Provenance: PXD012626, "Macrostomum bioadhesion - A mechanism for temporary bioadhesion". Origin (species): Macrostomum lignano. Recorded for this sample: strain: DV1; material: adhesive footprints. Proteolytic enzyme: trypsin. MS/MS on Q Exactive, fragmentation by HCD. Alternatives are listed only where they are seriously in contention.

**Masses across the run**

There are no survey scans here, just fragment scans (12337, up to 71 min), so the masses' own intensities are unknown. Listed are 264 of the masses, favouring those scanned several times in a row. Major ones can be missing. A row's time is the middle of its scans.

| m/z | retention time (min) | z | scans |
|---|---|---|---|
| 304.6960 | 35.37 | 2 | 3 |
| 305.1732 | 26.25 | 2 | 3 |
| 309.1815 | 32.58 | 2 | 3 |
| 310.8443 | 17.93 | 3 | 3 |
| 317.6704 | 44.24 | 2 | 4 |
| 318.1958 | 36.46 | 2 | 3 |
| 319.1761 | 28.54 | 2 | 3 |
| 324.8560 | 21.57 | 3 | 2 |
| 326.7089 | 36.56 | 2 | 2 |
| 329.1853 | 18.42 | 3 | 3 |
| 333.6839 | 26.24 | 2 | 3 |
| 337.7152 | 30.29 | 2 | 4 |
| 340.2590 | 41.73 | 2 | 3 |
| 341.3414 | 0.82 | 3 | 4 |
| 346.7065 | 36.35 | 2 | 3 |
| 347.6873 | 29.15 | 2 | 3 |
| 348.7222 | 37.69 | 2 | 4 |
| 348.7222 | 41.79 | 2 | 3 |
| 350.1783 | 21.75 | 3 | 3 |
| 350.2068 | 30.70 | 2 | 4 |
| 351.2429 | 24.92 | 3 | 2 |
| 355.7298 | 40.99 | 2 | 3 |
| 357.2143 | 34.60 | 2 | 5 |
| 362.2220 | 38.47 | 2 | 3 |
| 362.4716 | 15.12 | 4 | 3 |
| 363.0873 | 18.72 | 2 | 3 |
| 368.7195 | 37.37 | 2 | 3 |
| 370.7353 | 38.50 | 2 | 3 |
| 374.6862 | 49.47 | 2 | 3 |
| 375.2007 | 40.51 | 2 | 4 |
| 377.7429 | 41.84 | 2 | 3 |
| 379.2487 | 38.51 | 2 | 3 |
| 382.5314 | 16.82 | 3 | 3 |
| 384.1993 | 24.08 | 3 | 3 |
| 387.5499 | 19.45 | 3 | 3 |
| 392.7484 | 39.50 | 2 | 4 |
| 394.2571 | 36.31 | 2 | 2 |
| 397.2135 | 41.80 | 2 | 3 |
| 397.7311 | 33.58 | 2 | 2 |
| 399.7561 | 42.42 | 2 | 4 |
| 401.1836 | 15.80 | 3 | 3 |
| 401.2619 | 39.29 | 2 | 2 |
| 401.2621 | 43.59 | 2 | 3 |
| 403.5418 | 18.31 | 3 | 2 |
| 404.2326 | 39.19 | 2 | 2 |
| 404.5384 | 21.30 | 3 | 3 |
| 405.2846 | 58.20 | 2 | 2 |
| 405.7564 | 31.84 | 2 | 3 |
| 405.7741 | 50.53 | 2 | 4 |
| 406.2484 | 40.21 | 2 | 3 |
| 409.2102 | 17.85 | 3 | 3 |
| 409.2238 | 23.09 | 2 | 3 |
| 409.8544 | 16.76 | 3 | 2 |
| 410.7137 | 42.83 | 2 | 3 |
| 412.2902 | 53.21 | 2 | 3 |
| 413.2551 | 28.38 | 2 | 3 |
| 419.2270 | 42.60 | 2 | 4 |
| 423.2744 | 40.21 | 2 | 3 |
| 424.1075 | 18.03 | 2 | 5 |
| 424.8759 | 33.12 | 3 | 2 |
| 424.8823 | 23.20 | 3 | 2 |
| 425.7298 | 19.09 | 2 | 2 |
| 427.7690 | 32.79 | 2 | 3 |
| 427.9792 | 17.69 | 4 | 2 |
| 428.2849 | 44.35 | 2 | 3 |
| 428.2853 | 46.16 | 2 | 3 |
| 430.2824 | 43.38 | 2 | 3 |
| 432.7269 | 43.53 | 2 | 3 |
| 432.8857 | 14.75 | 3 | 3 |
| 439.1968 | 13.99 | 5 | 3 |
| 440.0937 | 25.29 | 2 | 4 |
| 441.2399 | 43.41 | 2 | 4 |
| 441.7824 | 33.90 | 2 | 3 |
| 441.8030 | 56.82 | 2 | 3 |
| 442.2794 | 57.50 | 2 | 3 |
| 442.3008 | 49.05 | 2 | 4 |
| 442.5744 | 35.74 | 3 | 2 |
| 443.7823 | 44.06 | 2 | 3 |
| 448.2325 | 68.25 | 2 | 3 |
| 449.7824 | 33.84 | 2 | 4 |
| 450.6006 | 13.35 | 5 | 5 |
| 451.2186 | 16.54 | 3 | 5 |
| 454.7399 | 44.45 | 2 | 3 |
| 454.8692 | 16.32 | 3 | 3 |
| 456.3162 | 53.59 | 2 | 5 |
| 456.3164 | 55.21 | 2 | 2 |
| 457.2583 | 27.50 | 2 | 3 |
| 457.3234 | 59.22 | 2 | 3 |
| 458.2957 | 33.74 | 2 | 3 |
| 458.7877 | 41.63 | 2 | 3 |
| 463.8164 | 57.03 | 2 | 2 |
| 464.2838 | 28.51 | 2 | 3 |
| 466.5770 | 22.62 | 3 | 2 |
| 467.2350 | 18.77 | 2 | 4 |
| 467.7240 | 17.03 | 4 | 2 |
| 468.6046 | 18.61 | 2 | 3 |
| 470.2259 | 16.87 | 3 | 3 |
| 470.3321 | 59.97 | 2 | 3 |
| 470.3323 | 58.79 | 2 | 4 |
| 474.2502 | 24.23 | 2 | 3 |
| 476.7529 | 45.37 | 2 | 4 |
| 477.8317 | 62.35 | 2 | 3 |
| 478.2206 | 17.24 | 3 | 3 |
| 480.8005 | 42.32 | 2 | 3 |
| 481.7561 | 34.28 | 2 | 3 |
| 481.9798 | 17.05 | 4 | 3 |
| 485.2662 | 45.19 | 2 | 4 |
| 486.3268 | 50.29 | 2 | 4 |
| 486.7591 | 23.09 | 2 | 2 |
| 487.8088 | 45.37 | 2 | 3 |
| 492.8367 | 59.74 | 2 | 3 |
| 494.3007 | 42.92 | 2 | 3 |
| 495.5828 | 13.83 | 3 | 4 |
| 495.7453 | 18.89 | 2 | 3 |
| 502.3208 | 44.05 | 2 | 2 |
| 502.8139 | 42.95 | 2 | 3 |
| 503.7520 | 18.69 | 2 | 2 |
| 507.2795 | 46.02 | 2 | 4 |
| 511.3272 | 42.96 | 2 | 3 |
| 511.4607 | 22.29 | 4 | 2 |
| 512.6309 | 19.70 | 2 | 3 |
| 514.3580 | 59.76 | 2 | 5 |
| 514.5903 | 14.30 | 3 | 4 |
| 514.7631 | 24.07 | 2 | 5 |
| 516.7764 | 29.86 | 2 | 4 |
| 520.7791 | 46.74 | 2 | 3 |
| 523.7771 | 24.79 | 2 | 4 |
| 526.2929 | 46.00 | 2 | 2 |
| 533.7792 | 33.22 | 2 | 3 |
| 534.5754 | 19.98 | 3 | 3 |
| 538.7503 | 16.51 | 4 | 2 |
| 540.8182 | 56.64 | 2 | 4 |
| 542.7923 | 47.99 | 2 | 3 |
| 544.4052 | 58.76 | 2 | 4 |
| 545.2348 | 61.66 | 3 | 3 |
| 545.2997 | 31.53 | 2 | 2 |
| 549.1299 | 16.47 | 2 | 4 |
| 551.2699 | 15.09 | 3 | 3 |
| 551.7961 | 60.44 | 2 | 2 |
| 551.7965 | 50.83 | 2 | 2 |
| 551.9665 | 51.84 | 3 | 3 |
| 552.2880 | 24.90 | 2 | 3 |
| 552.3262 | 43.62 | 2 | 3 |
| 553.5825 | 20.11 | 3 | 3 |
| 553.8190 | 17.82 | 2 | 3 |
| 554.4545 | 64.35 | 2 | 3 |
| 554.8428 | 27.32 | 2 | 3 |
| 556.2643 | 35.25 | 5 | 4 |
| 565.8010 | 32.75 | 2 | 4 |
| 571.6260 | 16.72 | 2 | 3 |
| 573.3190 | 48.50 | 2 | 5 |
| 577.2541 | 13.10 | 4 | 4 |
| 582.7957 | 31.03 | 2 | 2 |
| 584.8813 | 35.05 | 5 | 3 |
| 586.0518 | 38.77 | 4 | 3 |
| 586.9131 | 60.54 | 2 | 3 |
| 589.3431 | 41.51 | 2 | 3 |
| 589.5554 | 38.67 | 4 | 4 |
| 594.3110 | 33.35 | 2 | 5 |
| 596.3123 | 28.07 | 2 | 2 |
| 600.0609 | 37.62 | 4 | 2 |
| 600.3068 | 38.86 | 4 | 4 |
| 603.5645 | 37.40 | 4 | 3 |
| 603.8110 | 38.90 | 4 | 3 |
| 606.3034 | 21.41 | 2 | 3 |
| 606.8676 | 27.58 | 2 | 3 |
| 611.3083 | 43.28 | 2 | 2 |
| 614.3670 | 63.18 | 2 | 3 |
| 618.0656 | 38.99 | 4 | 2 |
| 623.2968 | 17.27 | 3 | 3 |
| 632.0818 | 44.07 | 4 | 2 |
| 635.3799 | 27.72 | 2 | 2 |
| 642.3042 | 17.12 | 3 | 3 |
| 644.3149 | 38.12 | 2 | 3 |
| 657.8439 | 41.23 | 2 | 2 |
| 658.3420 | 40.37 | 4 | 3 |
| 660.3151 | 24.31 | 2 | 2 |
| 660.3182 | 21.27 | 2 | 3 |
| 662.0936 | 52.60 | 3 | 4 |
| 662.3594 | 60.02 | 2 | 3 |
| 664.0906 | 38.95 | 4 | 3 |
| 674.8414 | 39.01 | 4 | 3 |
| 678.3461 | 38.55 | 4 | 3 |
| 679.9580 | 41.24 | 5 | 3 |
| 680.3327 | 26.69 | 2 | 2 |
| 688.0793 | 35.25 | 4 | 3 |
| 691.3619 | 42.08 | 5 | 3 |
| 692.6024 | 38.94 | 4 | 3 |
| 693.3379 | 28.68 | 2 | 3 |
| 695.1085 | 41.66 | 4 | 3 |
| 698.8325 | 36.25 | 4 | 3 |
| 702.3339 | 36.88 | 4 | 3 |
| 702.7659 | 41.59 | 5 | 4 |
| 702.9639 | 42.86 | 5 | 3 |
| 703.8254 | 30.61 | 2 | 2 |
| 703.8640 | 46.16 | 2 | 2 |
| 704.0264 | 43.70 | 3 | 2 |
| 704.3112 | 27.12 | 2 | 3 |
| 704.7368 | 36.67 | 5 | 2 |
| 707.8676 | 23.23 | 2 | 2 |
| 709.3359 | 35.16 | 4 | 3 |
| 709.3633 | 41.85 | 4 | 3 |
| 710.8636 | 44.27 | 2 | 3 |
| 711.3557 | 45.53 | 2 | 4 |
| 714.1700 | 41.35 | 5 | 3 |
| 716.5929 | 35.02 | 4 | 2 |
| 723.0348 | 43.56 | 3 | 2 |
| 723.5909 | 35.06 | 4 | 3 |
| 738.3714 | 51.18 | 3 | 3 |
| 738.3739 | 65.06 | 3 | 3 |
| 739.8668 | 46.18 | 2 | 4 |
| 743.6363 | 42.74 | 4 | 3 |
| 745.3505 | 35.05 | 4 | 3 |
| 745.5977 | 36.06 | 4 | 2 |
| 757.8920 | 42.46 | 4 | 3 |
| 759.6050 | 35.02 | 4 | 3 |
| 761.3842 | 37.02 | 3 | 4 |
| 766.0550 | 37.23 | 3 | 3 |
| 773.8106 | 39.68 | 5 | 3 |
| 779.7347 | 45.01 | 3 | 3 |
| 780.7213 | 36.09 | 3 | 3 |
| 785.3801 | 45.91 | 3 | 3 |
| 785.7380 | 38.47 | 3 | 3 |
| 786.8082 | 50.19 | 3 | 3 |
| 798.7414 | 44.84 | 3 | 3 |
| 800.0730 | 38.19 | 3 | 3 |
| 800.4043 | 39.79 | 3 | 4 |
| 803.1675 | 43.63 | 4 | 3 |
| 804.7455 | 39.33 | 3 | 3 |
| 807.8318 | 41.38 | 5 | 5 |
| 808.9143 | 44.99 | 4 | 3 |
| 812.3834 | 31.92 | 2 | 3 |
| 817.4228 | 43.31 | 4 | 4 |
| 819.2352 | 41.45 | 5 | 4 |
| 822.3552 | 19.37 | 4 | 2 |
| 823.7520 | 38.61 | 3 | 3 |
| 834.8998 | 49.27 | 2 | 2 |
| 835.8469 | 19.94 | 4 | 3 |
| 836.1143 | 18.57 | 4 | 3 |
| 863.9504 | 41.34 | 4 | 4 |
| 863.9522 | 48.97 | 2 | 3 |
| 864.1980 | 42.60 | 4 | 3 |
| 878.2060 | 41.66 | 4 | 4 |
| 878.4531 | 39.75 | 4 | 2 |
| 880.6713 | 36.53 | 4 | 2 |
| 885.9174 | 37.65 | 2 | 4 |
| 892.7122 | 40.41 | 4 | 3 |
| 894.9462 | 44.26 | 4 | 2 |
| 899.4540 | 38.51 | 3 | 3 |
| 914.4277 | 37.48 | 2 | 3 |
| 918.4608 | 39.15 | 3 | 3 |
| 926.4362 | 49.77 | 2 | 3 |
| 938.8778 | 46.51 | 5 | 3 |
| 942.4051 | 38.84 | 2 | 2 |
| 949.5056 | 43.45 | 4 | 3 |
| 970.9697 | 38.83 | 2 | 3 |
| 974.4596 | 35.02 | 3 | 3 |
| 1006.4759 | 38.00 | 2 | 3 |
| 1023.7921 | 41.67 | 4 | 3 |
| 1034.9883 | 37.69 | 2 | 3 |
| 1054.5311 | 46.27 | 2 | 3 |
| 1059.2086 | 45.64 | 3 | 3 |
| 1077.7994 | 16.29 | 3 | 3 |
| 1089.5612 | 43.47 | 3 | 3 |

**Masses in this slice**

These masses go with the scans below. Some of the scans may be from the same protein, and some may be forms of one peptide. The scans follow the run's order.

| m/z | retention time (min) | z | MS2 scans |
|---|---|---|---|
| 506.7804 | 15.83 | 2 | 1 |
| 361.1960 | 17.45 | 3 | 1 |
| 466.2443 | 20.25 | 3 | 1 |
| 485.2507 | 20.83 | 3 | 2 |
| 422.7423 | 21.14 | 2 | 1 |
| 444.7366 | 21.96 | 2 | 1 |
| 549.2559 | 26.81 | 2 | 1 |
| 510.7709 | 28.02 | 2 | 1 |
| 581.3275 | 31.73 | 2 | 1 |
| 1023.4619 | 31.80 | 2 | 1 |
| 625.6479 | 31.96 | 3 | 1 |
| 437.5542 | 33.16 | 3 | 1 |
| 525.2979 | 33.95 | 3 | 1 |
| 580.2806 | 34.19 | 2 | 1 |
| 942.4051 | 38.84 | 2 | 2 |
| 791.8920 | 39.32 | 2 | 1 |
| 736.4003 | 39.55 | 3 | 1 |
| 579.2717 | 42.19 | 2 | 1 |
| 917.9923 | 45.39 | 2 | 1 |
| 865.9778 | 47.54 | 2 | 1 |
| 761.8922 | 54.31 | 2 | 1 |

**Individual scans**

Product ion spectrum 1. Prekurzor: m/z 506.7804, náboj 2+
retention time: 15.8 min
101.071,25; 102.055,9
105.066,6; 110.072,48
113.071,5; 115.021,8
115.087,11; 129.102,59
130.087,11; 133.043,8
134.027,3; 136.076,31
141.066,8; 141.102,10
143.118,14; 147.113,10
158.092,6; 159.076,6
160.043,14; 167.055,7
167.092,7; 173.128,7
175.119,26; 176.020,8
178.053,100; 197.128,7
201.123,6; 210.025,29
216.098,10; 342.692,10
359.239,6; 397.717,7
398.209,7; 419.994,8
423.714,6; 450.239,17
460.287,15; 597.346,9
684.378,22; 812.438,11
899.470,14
Annotated peaks: 175.12 (y1) | 359.24 (y3) | 460.29 (y4) | 597.35 (y5) | 684.38 (y6) | 342.69 (y6 2+) | 812.44 (y7) | 899.47 (y8) | 450.24 (y8 2+) | 201.12 (b2) | 158.09 (y1-NH3) | 397.72 (y7-H2O 2+) | 173.13 (a2) | 101.07 (Imm-Q) | 110.07 (Imm-H)
Match: ISQSHTIAR
Certainty: 0.99
Source protein: glutathione transferase (A0A1I8HV54)

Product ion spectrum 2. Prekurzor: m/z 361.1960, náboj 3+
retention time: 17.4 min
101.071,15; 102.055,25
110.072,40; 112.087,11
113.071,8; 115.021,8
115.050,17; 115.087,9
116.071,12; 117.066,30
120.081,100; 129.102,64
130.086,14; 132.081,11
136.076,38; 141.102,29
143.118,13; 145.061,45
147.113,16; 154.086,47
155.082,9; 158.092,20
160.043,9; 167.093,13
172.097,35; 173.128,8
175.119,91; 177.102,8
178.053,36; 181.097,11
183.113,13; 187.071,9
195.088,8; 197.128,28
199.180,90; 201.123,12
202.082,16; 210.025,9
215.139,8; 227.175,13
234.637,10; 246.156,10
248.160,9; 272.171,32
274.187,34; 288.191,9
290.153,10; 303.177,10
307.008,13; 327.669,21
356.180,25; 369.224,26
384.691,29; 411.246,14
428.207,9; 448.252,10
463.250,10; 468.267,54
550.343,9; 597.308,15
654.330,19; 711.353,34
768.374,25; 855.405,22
Annotated peaks: 175.12 (y1) | 274.19 (y2) | 411.25 (y3) | 468.27 (y4) | 234.64 (y4 2+) | 597.31 (y5) | 654.33 (y6) | 327.67 (y6 2+) | 711.35 (y7) | 356.18 (y7 2+) | 768.37 (y8) | 384.69 (y8 2+) | 855.41 (y9) | 428.21 (y9 2+) | 227.18 (b2) | 158.09 (y1-NH3) | 290.15 (y5-H2O 2+) | 199.18 (a2) | 202.08 (internal-SGG) | 102.06 (Imm-E) | 110.07 (Imm-H) | 112.09 (Imm-R-NH3)
Match: IISGGGEGHVR
Certainty: 0.99
Source protein: Cilia- and flagella-associated protein 52 (BOX15_Mlig016849g1, A0A267FAQ3)

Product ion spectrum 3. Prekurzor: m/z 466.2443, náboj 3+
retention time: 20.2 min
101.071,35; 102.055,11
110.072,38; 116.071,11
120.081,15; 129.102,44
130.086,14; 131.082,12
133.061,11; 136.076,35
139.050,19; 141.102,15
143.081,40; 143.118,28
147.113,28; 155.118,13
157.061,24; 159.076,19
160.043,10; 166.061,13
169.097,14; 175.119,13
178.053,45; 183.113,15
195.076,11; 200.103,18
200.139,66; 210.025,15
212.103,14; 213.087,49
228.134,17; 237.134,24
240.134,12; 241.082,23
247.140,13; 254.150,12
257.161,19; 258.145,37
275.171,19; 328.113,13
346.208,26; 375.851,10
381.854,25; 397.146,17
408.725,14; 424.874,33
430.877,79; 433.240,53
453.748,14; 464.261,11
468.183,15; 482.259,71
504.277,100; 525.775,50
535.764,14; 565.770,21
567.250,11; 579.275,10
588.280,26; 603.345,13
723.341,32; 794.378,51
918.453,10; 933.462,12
Annotated peaks: 147.11 (y1) | 275.17 (y2) | 346.21 (y3) | 433.24 (y4) | 504.28 (y5) | 603.35 (y6) | 933.46 (y10) | 535.76 (y11 2+) | 228.13 (b2) | 464.26 (b4) | 723.34 (b7) | 794.38 (b8) | 129.10 (y1-H2O) | 130.09 (y1-NH3) | 257.16 (y2-H2O) | 258.15 (y2-NH3) | 200.14 (a2) | 397.15 (internal-HGSD) | 101.07 (Imm-Q) | 110.07 (Imm-H)
Match: NIVHGSDAVASAQK
Certainty: 0.99
Source protein: Nucleoside diphosphate kinase (BOX15_Mlig008873g3, A0A267FLE0)

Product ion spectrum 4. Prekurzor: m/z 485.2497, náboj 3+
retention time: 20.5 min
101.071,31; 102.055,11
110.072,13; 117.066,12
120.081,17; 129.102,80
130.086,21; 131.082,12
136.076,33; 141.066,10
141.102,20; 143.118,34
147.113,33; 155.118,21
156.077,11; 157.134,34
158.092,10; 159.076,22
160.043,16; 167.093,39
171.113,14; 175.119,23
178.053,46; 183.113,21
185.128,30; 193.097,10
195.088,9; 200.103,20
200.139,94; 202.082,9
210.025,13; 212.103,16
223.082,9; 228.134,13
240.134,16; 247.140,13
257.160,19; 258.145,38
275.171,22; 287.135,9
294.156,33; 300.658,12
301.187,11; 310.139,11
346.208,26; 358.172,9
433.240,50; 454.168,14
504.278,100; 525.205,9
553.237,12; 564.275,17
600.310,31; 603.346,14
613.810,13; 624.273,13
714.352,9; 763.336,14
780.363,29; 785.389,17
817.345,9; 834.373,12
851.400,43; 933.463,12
Compared with scan 3, this peptide measures about 57.02 Da heavier. The peaks in common include scan 3's b2, y1, y2, y3, y4, y5, y6 and y10. Moved by the same mass, divided by the ion's charge: scan 3's b7 to 780.36, b8 to 851.40, y11 2+ to 564.28.
Annotated peaks: 147.11 (y1) | 275.17 (y2) | 346.21 (y3) | 433.24 (y4) | 504.28 (y5) | 603.35 (y6) | 933.46 (y10) | 564.28 (y11 2+) | 613.81 (y12 2+) | 228.13 (b2) | 780.36 (b7) | 851.40 (b8) | 129.10 (y1-H2O) | 130.09 (y1-NH3) | 257.16 (y2-H2O) | 258.15 (y2-NH3) | 763.34 (b7-NH3) | 834.37 (b8-NH3) | 200.14 (a2) | 287.14 (internal-SAQ) | 358.17 (internal-ASAQ) | 454.17 (internal-H(cam)GSD) | 101.07 (Imm-Q) | 110.07 (Imm-H)
Match: NIVH(cam)GSDAVASAQK
Certainty: 0.70
Source protein: Nucleoside diphosphate kinase (BOX15_Mlig008873g3, A0A267FLE0), if the peptide is right

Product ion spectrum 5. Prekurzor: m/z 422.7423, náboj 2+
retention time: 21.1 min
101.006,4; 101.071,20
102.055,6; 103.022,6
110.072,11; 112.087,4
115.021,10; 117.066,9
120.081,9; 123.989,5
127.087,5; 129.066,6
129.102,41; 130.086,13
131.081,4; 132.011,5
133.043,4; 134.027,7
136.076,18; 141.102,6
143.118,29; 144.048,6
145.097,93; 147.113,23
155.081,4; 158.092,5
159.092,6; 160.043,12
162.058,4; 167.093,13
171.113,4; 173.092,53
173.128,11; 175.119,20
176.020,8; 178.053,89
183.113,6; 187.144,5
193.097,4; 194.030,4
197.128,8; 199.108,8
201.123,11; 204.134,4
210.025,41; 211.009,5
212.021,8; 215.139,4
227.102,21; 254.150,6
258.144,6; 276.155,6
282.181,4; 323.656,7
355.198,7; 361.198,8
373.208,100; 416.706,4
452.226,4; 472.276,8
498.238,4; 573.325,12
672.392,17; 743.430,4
Annotated peaks: 147.11 (y1) | 276.16 (y2) | 573.33 (y5) | 672.39 (y6) | 743.43 (y7) | 173.09 (b2) | 373.21 (b4) | 472.28 (b5) | 129.10 (y1-H2O) | 130.09 (y1-NH3) | 258.14 (y2-H2O) | 155.08 (b2-H2O) | 254.15 (b3-H2O) | 355.20 (b4-H2O) | 145.10 (a2) | 102.06 (Imm-E)
Match: TAVTVPEK
Certainty: 0.99
Source protein: Uncharacterized protein (BOX15_Mlig033710g1, A0A267GBR5)

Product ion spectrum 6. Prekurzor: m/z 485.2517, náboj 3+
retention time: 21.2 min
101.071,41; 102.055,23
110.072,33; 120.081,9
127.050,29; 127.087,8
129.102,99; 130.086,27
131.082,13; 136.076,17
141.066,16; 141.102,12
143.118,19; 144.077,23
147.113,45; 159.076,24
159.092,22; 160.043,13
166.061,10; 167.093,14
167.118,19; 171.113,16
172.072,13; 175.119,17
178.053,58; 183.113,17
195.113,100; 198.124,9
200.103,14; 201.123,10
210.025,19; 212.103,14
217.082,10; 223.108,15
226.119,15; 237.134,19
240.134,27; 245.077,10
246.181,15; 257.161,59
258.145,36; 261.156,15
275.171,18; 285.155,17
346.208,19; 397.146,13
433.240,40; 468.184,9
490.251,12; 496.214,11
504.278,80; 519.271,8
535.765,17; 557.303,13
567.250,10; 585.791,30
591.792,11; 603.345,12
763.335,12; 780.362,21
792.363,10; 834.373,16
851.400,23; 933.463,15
Against scan 3, this peptide measures about 57.02 Da heavier. Shared peaks include scan 3's y1, y2, y3, y4, y5, y6, y10 and y11 2+. Shifted by that mass: that scan's b2 to 285.16, b7 to 780.36, b8 to 851.40.
Annotated peaks: 147.11 (y1) | 275.17 (y2) | 346.21 (y3) | 433.24 (y4) | 504.28 (y5) | 603.35 (y6) | 933.46 (y10) | 535.77 (y11 2+) | 172.07 (b1) | 285.16 (b2) | 780.36 (b7) | 851.40 (b8) | 129.10 (y1-H2O) | 130.09 (y1-NH3) | 258.15 (y2-NH3) | 763.34 (b7-NH3) | 834.37 (b8-NH3) | 144.08 (a1) | 257.16 (a2) | 397.15 (internal-HGSD) | 101.07 (Imm-Q) | 110.07 (Imm-H)
Match: (cam)-NIVHGSDAVASAQK
Certainty: 0.85
Source protein: Nucleoside diphosphate kinase (BOX15_Mlig008873g3, A0A267FLE0)

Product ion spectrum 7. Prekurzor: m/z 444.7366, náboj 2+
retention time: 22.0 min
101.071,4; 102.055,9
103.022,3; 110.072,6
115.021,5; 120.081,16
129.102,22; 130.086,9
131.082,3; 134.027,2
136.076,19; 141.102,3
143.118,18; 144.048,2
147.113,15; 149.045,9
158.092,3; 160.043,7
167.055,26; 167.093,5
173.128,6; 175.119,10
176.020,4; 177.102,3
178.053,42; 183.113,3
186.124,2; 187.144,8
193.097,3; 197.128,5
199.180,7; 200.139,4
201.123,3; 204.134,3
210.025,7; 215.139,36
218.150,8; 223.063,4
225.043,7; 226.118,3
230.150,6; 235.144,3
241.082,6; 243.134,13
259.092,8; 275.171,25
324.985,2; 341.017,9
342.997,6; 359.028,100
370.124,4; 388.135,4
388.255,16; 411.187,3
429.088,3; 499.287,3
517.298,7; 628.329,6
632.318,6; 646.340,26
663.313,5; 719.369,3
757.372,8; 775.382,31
Annotated peaks: 147.11 (y1) | 218.15 (y2) | 275.17 (y3) | 388.26 (y4) | 517.30 (y5) | 646.34 (y6) | 775.38 (y7) | 243.13 (b2) | 129.10 (y1-H2O) | 130.09 (y1-NH3) | 200.14 (y2-H2O) | 201.12 (y2-NH3) | 499.29 (y5-H2O) | 628.33 (y6-H2O) | 757.37 (y7-H2O) | 215.14 (a2) | 370.12 (internal-EEE-H2O) | 388.14 (internal-EEE) | 102.06 (Imm-E)
Match: IEEELGAK
Certainty: 0.99
Source protein: Enolase (A0A1I8GJC7)

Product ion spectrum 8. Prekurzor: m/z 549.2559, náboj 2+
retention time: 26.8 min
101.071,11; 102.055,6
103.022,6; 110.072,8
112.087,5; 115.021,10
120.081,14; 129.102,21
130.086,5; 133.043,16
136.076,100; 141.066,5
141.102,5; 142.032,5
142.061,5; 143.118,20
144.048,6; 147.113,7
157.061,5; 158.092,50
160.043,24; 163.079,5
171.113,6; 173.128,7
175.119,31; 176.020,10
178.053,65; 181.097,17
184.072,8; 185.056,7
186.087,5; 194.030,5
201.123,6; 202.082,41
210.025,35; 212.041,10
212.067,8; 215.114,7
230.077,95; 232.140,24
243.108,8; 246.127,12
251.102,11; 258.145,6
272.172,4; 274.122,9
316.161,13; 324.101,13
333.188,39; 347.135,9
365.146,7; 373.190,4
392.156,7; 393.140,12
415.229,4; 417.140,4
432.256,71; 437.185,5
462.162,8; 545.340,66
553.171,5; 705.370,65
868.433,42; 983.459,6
Annotated peaks: 175.12 (y1) | 232.14 (y2) | 333.19 (y3) | 432.26 (y4) | 545.34 (y5) | 705.37 (y6) | 868.43 (y7) | 983.46 (y8) | 230.08 (b2) | 393.14 (b3) | 553.17 (b4) | 158.09 (y1-NH3) | 215.11 (y2-NH3) | 316.16 (y3-NH3) | 415.23 (y4-NH3) | 212.07 (b2-H2O) | 202.08 (a2) | 365.15 (a3) | 173.13 (internal-VT-CO) | 201.12 (internal-VT) | 246.13 (internal-C(cam)I-CO) | 258.15 (internal-VTG) | 274.12 (internal-C(cam)I) | 324.10 (internal-YC(cam)) | 373.19 (internal-C(cam)IV) | 437.19 (internal-YC(cam)I) | 112.09 (Imm-R-NH3) | 133.04 (Imm-C(cam)) | 136.08 (Imm-Y)
Match: (cam)-GDYC(cam)IVTGR
Certainty: 0.90
Source protein: Nucleoside diphosphate kinase (BOX15_Mlig008873g3, A0A267FLE0)

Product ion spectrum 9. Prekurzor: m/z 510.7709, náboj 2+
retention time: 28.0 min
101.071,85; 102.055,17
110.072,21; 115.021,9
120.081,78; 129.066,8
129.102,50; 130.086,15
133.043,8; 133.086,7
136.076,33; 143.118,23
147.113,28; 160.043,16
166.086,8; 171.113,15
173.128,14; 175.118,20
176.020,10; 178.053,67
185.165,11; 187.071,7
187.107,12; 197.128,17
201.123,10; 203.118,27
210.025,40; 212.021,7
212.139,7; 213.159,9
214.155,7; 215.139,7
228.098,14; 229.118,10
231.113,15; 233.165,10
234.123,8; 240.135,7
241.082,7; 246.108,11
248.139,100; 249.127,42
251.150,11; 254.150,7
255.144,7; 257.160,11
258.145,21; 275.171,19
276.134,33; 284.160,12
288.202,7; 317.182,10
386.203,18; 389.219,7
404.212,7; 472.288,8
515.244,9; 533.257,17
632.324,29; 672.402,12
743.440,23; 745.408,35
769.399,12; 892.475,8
Annotated peaks: 147.11 (y1) | 275.17 (y2) | 404.21 (y3) | 533.26 (y4) | 632.32 (y5) | 745.41 (y6) | 892.48 (y7) | 129.07 (b1) | 276.13 (b2) | 389.22 (b3) | 129.10 (y1-H2O) | 130.09 (y1-NH3) | 257.16 (y2-H2O) | 258.15 (y2-NH3) | 386.20 (y3-H2O) | 515.24 (y4-H2O) | 101.07 (a1) | 248.14 (a2) | 185.17 (internal-LV-CO) | 201.12 (internal-VE-CO) | 213.16 (internal-LV) | 229.12 (internal-VE) | 102.06 (Imm-E) | 120.08 (Imm-F)
Match: (cam)-AFLVEEQK
Certainty: 0.90
Source protein: Large ribosomal subunit protein eL34 (A0A1I8HWV5)

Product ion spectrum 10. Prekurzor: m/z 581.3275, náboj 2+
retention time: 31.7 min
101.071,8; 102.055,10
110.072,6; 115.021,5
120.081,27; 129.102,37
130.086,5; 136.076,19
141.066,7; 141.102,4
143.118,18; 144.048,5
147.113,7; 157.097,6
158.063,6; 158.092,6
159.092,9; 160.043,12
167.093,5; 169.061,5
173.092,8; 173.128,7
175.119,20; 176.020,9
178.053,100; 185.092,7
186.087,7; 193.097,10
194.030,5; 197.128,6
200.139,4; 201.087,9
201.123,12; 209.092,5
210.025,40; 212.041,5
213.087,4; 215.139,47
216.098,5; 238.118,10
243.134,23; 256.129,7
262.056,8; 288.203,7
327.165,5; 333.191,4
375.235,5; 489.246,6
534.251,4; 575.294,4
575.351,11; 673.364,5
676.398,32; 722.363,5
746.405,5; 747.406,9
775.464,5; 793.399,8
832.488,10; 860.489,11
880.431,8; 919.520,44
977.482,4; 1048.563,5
Annotated peaks: 175.12 (y1) | 288.20 (y2) | 375.24 (y3) | 575.35 (y5) | 676.40 (y6) | 775.46 (y7) | 832.49 (y8) | 919.52 (y9) | 1048.56 (y10) | 243.13 (b2) | 158.09 (y1-NH3) | 215.14 (a2) | 102.06 (Imm-E)
Match: LESGVTSISLR
Certainty: 0.99
Source protein: Cilia- and flagella-associated protein 52 (BOX15_Mlig016849g1, A0A267FAQ3)

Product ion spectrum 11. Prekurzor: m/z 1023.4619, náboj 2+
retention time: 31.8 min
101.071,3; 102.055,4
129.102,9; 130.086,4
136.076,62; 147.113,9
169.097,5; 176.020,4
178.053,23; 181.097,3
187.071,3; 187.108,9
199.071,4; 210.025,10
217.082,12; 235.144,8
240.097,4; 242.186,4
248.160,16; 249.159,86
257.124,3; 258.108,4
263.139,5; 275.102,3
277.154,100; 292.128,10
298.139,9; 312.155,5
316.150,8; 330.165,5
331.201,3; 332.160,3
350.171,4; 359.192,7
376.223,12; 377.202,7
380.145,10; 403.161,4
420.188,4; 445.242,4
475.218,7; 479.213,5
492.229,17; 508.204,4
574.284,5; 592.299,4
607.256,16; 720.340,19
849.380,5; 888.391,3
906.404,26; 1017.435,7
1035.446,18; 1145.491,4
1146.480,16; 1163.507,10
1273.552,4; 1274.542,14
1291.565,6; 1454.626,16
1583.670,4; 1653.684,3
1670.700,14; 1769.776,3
Annotated peaks: 147.11 (y1) | 248.16 (y2) | 377.20 (y3) | 492.23 (y4) | 607.26 (y5) | 720.34 (y6) | 849.38 (y7) | 906.40 (y8) | 1035.45 (y9) | 1163.51 (y10) | 1291.57 (y11) | 1454.63 (y12) | 1583.67 (y13) | 1670.70 (y14) | 1769.78 (y15) | 277.15 (b2) | 376.22 (b3) | 592.30 (b5) | 129.10 (y1-H2O) | 130.09 (y1-NH3) | 359.19 (y3-H2O) | 888.39 (y8-H2O) | 1017.44 (y9-H2O) | 1145.49 (y10-H2O) | 1146.48 (y10-NH3) | 1273.55 (y11-H2O) | 1274.54 (y11-NH3) | 1653.68 (y14-NH3) | 445.24 (b4-H2O) | 574.28 (b5-H2O) | 249.16 (a2) | 169.10 (internal-VS-H2O) | 187.07 (internal-EG) | 187.11 (internal-VS) | 199.07 (internal-SE-H2O) | 217.08 (internal-SE) | 235.14 (internal-YV-CO) | 240.10 (internal-QE-H2O) | 257.12 (internal-QQ) | 258.11 (internal-QE) | 263.14 (internal-YV) | 292.13 (internal-YQ) | 298.14 (internal-VSE-H2O) | 316.15 (internal-VSE) | 332.16 (internal-YVS-H2O) | 350.17 (internal-YVS) | 380.15 (internal-SEY) | 420.19 (internal-YQQ) | 479.21 (internal-YVSE) | 508.20 (internal-SEYQ) | 101.07 (Imm-Q) | 102.06 (Imm-E) | 136.08 (Imm-Y)
Match: LYVSEYQQEGELDDETK
Certainty: 0.99
Source protein: RNA helicase (A0A1I8IM45)

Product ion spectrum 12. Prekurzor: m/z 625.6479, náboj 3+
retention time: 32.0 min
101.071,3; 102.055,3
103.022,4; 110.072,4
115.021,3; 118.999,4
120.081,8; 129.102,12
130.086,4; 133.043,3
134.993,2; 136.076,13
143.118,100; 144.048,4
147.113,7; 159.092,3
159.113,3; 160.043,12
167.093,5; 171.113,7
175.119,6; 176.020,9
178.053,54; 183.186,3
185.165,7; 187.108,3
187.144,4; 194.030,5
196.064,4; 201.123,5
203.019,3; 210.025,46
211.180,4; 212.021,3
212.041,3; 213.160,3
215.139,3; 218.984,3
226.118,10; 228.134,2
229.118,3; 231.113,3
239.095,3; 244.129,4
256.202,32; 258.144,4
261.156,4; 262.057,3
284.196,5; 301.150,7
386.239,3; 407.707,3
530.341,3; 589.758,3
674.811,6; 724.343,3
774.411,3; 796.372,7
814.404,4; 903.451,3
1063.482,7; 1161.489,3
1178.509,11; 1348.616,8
Annotated peaks: 147.11 (y1) | 261.16 (y2) | 530.34 (y4) | 774.41 (y6) | 903.45 (y7) | 1063.48 (y8) | 1178.51 (y9) | 589.76 (y9 2+) | 1348.62 (y11) | 674.81 (y11 2+) | 724.34 (y12 2+) | 796.37 (y14 2+) | 171.11 (b1) | 284.20 (b2) | 129.10 (y1-H2O) | 130.09 (y1-NH3) | 244.13 (y2-NH3) | 1161.49 (y9-NH3) | 143.12 (a1) | 256.20 (a2) | 159.11 (internal-SV-CO) | 187.11 (internal-SV) | 201.12 (internal-ID-CO) | 228.13 (internal-LN) | 229.12 (internal-ID) | 258.14 (internal-LGS) | 301.15 (internal-GSVG) | 102.06 (Imm-E) | 133.04 (Imm-C(cam))
Match: (cam)-ILGSVGIDC(cam)EEDRLNK
Certainty: 0.85
Source protein: Large ribosomal subunit protein P2 (A0A1I8ILV6)

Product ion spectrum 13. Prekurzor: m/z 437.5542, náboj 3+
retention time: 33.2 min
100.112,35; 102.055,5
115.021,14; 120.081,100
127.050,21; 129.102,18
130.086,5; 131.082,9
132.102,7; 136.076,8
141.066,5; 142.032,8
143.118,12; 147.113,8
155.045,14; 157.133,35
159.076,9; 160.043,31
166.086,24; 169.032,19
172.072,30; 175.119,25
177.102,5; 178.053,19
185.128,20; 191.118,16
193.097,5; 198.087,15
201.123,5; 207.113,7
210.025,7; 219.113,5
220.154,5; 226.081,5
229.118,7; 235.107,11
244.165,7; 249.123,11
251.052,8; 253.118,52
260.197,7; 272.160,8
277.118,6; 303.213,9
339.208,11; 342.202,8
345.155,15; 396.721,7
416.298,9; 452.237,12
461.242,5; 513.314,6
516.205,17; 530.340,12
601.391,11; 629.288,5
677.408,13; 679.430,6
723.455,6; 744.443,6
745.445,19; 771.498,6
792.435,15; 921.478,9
Annotated peaks: 175.12 (y1) | 303.21 (y2) | 416.30 (y3) | 530.34 (y4) | 677.41 (y5) | 339.21 (y5 2+) | 792.44 (y6) | 396.72 (y6 2+) | 921.48 (y7) | 461.24 (y7 2+) | 172.07 (b2) | 513.31 (y4-NH3) | 452.24 (y7-H2O 2+) | 155.05 (b2-NH3) | 226.08 (b3-NH3) | 102.06 (Imm-E) | 120.08 (Imm-F)
Match: GNAFEDFNLKR
Certainty: 0.99
Source protein: RNA helicase (A0A1I8IM45)

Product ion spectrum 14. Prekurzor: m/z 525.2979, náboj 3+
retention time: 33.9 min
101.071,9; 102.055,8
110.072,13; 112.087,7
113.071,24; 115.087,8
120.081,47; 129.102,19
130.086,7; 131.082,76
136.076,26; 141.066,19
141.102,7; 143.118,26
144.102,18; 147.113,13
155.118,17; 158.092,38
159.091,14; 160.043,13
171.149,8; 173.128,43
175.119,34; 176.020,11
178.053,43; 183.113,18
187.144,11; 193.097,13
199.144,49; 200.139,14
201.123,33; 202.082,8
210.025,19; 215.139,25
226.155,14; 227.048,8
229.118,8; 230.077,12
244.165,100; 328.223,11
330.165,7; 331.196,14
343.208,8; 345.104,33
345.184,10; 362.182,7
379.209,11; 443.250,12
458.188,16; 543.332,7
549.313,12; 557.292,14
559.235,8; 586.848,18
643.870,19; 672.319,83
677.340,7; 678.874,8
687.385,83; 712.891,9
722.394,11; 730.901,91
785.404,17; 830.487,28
Annotated peaks: 175.12 (y1) | 379.21 (y3) | 549.31 (y5) | 830.49 (y8) | 543.33 (y10 2+) | 586.85 (y11 2+) | 643.87 (y12 2+) | 687.39 (y13 2+) | 730.90 (y14 2+) | 201.12 (b2) | 158.09 (y1-NH3) | 362.18 (y3-NH3) | 678.87 (y13-NH3 2+) | 722.39 (y14-NH3 2+) | 183.11 (b2-H2O) | 173.13 (a2) | 343.21 (internal-SVR) | 112.09 (Imm-R-NH3) | 120.08 (Imm-F)
Match: LSSNSVRPAIAVFGR
Certainty: 0.99
Source protein: SUEL-type lectin domain-containing protein (A0A1I8G2Y1)

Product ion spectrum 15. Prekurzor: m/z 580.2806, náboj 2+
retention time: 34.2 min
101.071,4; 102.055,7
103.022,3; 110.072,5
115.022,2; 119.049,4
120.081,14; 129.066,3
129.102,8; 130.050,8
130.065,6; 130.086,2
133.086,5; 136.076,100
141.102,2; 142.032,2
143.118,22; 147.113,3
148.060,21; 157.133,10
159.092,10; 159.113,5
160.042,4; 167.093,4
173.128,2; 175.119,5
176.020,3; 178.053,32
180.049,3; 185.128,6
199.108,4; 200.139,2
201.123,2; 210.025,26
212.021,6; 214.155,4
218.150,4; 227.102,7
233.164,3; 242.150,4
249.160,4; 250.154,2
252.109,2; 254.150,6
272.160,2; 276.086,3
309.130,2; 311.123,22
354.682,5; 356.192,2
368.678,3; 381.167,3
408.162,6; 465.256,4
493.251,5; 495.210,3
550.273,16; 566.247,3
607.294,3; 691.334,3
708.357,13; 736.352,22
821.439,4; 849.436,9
Annotated peaks: 148.06 (y1) | 311.12 (y2) | 242.15 (b2) | 356.19 (b3) | 493.25 (b4) | 550.27 (b5) | 736.35 (b6) | 368.68 (b6 2+) | 849.44 (b7) | 130.05 (y1-H2O) | 143.12 (a1) | 214.16 (a2) | 465.26 (a4) | 708.36 (a6) | 821.44 (a7) | 252.11 (internal-NH) | 309.13 (internal-NHG) | 381.17 (internal-HGW) | 495.21 (internal-NHGW) | 102.06 (Imm-E) | 110.07 (Imm-H) | 136.08 (Imm-Y) | 159.09 (Imm-W)
Match: (cam)-LANHGWIYE
Certainty: 0.65
Competing matches: LANH(cam)GWIYE 0.05
Source protein: Nucleoside diphosphate kinase (BOX15_Mlig008873g3, A0A267FLE0), if the peptide is right

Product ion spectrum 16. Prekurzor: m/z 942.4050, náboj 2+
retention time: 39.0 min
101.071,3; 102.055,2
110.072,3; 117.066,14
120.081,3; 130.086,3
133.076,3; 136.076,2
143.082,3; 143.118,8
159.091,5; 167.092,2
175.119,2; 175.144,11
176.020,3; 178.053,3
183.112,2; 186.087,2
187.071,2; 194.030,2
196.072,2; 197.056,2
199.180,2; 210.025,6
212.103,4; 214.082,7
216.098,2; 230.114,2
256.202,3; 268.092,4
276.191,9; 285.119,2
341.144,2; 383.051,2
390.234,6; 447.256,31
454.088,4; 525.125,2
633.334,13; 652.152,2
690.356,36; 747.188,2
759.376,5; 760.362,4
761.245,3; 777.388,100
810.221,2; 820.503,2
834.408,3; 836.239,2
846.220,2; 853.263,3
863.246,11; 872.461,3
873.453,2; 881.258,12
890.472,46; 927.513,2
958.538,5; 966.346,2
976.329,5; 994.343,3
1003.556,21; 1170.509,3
Annotated peaks: nothing assigned
Match: unidentified

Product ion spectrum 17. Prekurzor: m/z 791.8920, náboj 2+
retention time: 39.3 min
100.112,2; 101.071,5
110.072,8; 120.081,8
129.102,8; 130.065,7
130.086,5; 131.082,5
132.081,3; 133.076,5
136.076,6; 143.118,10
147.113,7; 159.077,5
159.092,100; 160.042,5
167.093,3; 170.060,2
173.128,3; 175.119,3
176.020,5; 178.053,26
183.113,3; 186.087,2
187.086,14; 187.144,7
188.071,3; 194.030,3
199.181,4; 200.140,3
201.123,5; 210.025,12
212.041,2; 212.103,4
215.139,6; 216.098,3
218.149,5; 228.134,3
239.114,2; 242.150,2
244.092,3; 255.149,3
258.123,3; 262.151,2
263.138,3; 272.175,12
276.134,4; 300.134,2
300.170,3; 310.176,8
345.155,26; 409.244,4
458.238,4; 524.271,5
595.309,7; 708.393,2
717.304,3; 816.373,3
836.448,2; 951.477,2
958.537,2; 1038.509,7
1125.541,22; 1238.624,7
Annotated peaks: 147.11 (y1) | 310.18 (y2) | 409.24 (y3) | 524.27 (y4) | 595.31 (y5) | 708.39 (y6) | 836.45 (y7) | 951.48 (y8) | 1038.51 (y9) | 1125.54 (y10) | 1238.62 (y11) | 159.08 (b2) | 345.16 (b3) | 458.24 (b4) | 129.10 (y1-H2O) | 130.09 (y1-NH3) | 131.08 (a2) | 173.13 (internal-LS-CO) | 183.11 (internal-LS-H2O) | 201.12 (internal-LS) | 216.10 (internal-DQ-CO) | 242.15 (internal-QL) | 244.09 (internal-DQ) | 258.12 (internal-AW) | 263.14 (internal-VY) | 272.18 (internal-WL-CO) | 300.17 (internal-WL) | 101.07 (Imm-Q) | 136.08 (Imm-Y) | 159.09 (Imm-W)
Match: SAWLSSDQLADVYK
Certainty: 0.99
Source protein: Enolase (A0A1I8GJC7)

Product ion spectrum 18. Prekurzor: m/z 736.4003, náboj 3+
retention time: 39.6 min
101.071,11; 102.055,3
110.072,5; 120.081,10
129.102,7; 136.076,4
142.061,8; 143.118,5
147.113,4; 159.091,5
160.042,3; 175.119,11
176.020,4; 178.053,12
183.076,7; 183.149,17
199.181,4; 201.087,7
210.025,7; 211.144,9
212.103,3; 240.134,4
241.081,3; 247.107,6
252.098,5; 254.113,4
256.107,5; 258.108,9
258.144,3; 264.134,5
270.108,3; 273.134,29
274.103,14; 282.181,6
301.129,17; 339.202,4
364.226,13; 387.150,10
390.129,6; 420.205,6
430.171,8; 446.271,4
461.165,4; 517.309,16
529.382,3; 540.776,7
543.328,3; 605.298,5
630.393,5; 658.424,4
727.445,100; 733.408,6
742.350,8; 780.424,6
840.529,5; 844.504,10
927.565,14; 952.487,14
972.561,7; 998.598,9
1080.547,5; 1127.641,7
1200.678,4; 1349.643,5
Annotated peaks: 175.12 (y1) | 446.27 (y4) | 517.31 (y5) | 630.39 (y6) | 727.45 (y7) | 364.23 (y7 2+) | 840.53 (y8) | 927.57 (y9) | 998.60 (y10) | 1127.64 (y11) | 301.13 (b2) | 430.17 (b3) | 742.35 (b6) | 420.21 (b7 2+) | 952.49 (b8) | 1080.55 (b9) | 540.78 (b9 2+) | 605.30 (b10 2+) | 1349.64 (b12-H2O) | 273.13 (a2) | 183.08 (internal-EA-H2O) | 183.15 (internal-PI-CO) | 201.09 (internal-EA) | 211.14 (internal-PI) | 240.13 (internal-EK-H2O) | 258.11 (internal-QE) | 258.14 (internal-EK) | 282.18 (internal-PIA) | 339.20 (internal-PIQ) | 101.07 (Imm-Q) | 102.06 (Imm-E) | 159.09 (Imm-W)
Match: (cam)-GWEKPSPIQEASIPIALTGR
Certainty: 0.70
Source protein: RNA helicase (A0A1I8IM45), if the peptide is right

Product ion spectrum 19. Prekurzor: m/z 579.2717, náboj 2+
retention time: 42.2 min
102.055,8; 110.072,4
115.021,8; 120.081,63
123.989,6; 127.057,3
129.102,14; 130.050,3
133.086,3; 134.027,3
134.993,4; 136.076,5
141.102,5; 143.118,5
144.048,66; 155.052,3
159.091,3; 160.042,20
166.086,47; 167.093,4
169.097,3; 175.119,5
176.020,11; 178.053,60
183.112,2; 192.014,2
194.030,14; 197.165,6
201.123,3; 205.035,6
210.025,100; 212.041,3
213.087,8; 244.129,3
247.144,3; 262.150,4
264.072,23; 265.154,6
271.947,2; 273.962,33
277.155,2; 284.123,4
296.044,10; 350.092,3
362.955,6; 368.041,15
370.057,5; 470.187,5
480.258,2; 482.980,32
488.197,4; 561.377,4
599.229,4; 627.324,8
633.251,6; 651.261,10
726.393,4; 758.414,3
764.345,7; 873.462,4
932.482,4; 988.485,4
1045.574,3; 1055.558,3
Annotated peaks: nothing assigned
Match: no peptide assigned

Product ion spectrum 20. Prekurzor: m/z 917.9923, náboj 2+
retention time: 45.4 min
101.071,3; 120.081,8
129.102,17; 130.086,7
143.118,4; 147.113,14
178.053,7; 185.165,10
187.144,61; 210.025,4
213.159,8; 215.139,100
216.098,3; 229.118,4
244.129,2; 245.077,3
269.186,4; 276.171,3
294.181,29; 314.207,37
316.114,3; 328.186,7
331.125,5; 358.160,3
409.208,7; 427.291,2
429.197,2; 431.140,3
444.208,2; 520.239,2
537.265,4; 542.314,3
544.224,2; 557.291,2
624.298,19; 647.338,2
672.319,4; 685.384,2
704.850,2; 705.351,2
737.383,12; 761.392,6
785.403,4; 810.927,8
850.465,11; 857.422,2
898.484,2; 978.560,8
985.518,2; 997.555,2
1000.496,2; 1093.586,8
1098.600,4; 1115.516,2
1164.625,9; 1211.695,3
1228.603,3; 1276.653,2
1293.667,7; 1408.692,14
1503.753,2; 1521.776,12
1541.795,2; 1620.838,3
Annotated peaks: 147.11 (y1) | 294.18 (y2) | 409.21 (y3) | 537.27 (y4) | 624.30 (y5) | 737.38 (y6) | 850.47 (y7) | 978.56 (y8) | 1093.59 (y9) | 1164.63 (y10) | 1293.67 (y11) | 647.34 (y11 2+) | 1408.69 (y12) | 704.85 (y12 2+) | 1521.78 (y13) | 761.39 (y13 2+) | 1620.84 (y14) | 810.93 (y14 2+) | 215.14 (b2) | 314.21 (b3) | 427.29 (b4) | 542.31 (b5) | 857.42 (b8) | 985.52 (b9) | 1098.60 (b10) | 1211.70 (b11) | 1541.80 (b14) | 129.10 (y1-H2O) | 130.09 (y1-NH3) | 276.17 (y2-H2O) | 520.24 (y4-NH3) | 187.14 (a2) | 185.17 (internal-LV-CO) | 213.16 (internal-LV) | 216.10 (internal-SQ) | 229.12 (internal-LD) | 244.13 (internal-DK) | 245.08 (internal-DE) | 316.11 (internal-DEA) | 328.19 (internal-VLD) | 331.13 (internal-SQD) | 358.16 (internal-LDE) | 429.20 (internal-LDEA) | 431.14 (internal-DEAD) | 444.21 (internal-EADK) | 101.07 (Imm-Q) | 120.08 (Imm-F) | 705.35 (y12 2+ 13C)
Match: TLVLDEADKLLSQDFK
Certainty: 0.99
Source protein: RNA helicase (A0A1I8IM45)

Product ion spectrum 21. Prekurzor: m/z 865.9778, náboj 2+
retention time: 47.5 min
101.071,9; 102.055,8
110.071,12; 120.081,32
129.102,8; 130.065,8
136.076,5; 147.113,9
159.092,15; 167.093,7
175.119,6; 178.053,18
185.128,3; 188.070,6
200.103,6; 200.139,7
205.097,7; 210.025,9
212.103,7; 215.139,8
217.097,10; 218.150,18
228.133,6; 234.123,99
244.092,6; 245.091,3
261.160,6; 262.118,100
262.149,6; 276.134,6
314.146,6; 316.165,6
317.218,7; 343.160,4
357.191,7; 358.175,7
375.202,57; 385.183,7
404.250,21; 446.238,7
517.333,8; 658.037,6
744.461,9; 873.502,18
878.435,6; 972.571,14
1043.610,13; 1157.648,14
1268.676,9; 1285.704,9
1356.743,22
Annotated peaks: 147.11 (y1) | 218.15 (y2) | 317.22 (y3) | 404.25 (y4) | 517.33 (y5) | 744.46 (y7) | 873.50 (y8) | 972.57 (y9) | 1043.61 (y10) | 1157.65 (y11) | 1285.70 (y12) | 1356.74 (y13) | 262.12 (b2) | 375.20 (b3) | 446.24 (b4) | 129.10 (y1-H2O) | 200.14 (y2-H2O) | 1268.68 (y12-NH3) | 245.09 (b2-NH3) | 357.19 (b3-H2O) | 358.18 (b3-NH3) | 234.12 (a2) | 185.13 (internal-IA) | 200.10 (internal-AQ) | 228.13 (internal-NI) | 244.09 (internal-EN) | 261.16 (internal-FI) | 314.15 (internal-AQN) | 343.16 (internal-VEN) | 385.18 (internal-AQNA) | 101.07 (Imm-Q) | 102.06 (Imm-E) | 120.08 (Imm-F)
Match: NFIAQNAVENILSVAK
Certainty: 0.99
Source protein: Enkurin domain-containing protein (A0A1I8IGU2)

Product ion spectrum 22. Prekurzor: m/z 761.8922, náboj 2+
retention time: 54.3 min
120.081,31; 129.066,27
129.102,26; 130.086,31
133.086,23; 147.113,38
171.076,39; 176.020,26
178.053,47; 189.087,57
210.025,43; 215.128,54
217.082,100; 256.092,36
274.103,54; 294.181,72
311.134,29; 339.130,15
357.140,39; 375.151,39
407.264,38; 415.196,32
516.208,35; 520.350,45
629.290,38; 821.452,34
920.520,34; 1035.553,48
Annotated peaks: 147.11 (y1) | 294.18 (y2) | 407.26 (y3) | 520.35 (y4) | 821.45 (y6) | 920.52 (y7) | 1035.55 (y8) | 217.08 (b2) | 274.10 (b3) | 375.15 (b4) | 129.10 (y1-H2O) | 130.09 (y1-NH3) | 256.09 (b3-H2O) | 357.14 (b4-H2O) | 189.09 (a2) | 415.20 (internal-WDL) | 516.21 (internal-DVWD) | 120.08 (Imm-F)
Match: TDGTLDVWDLLFK
Certainty: 0.99
Source protein: Uncharacterized protein (BOX15_Mlig008431g2, A0A267EJ23)

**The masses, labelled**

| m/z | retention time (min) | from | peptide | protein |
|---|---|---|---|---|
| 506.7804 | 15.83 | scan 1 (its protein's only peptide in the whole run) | ISQSHTIAR | glutathione transferase (A0A1I8HV54) (rests on one peptide) |
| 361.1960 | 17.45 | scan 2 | IISGGGEGHVR | Cilia- and flagella-associated protein 52 (A0A267FAQ3) |
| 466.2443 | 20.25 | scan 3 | NIVHGSDAVASAQK | Nucleoside diphosphate kinase (A0A267FLE0) |
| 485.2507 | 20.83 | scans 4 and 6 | (cam)-NIVHGSDAVASAQK | Nucleoside diphosphate kinase (A0A267FLE0) |
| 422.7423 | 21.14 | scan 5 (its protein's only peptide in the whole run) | TAVTVPEK | Uncharacterized protein (A0A267GBR5) (rests on one peptide) |
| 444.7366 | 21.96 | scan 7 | IEEELGAK | Enolase (A0A1I8GJC7) |
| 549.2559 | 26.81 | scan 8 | (cam)-GDYC(cam)IVTGR | Nucleoside diphosphate kinase (A0A267FLE0) |
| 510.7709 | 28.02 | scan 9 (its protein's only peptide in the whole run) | (cam)-AFLVEEQK | Large ribosomal subunit protein eL34 (A0A1I8HWV5) (rests on one peptide) |
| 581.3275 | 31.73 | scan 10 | LESGVTSISLR | Cilia- and flagella-associated protein 52 (A0A267FAQ3) |
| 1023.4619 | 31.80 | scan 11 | LYVSEYQQEGELDDETK | RNA helicase (A0A1I8IM45) |
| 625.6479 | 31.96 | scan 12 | (cam)-ILGSVGIDC(cam)EEDRLNK | Large ribosomal subunit protein P2 (A0A1I8ILV6) |
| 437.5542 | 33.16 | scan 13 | GNAFEDFNLKR | RNA helicase (A0A1I8IM45) |
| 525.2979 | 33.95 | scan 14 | LSSNSVRPAIAVFGR | SUEL-type lectin domain-containing protein (A0A1I8G2Y1) |
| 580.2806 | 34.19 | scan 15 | (cam)-LANHGWIYE (uncertain) | Nucleoside diphosphate kinase (A0A267FLE0), if the peptide is right |
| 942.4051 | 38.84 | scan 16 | unassigned | - |
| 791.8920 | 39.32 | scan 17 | SAWLSSDQLADVYK | Enolase (A0A1I8GJC7) |
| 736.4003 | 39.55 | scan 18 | (cam)-GWEKPSPIQEASIPIALTGR (uncertain) | RNA helicase (A0A1I8IM45), if the peptide is right |
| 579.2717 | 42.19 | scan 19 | unassigned | - |
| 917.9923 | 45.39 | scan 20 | TLVLDEADKLLSQDFK | RNA helicase (A0A1I8IM45) |
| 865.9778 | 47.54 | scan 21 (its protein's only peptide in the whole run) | NFIAQNAVENILSVAK | Enkurin domain-containing protein (A0A1I8IGU2) (rests on one peptide) |
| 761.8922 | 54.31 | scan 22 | TDGTLDVWDLLFK | Uncharacterized protein (A0A267EJ23) |

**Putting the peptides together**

- Scans 2 and 10: 2 peptides of Cilia- and flagella-associated protein 52 (BOX15_Mlig016849g1, A0A267FAQ3). These scans cover residues 325-335 and 480-490 of its 675 residues.
- Scans 3, 6 and 8: 2 peptides of Nucleoside diphosphate kinase (BOX15_Mlig008873g3, A0A267FLE0). These scans cover residues 111-133 of its 157 residues. Scans 4 and 15 may belong here too.
- Scans 7 and 17: 2 peptides of Enolase (A0A1I8GJC7). These scans cover residues 268-281 and 413-420 of its 433 residues.
- Scans 11, 13 and 20: 3 peptides of RNA helicase (A0A1I8IM45). These scans cover residues 37-47, 183-198 and 409-425 of its 448 residues. Scan 18 may belong here too.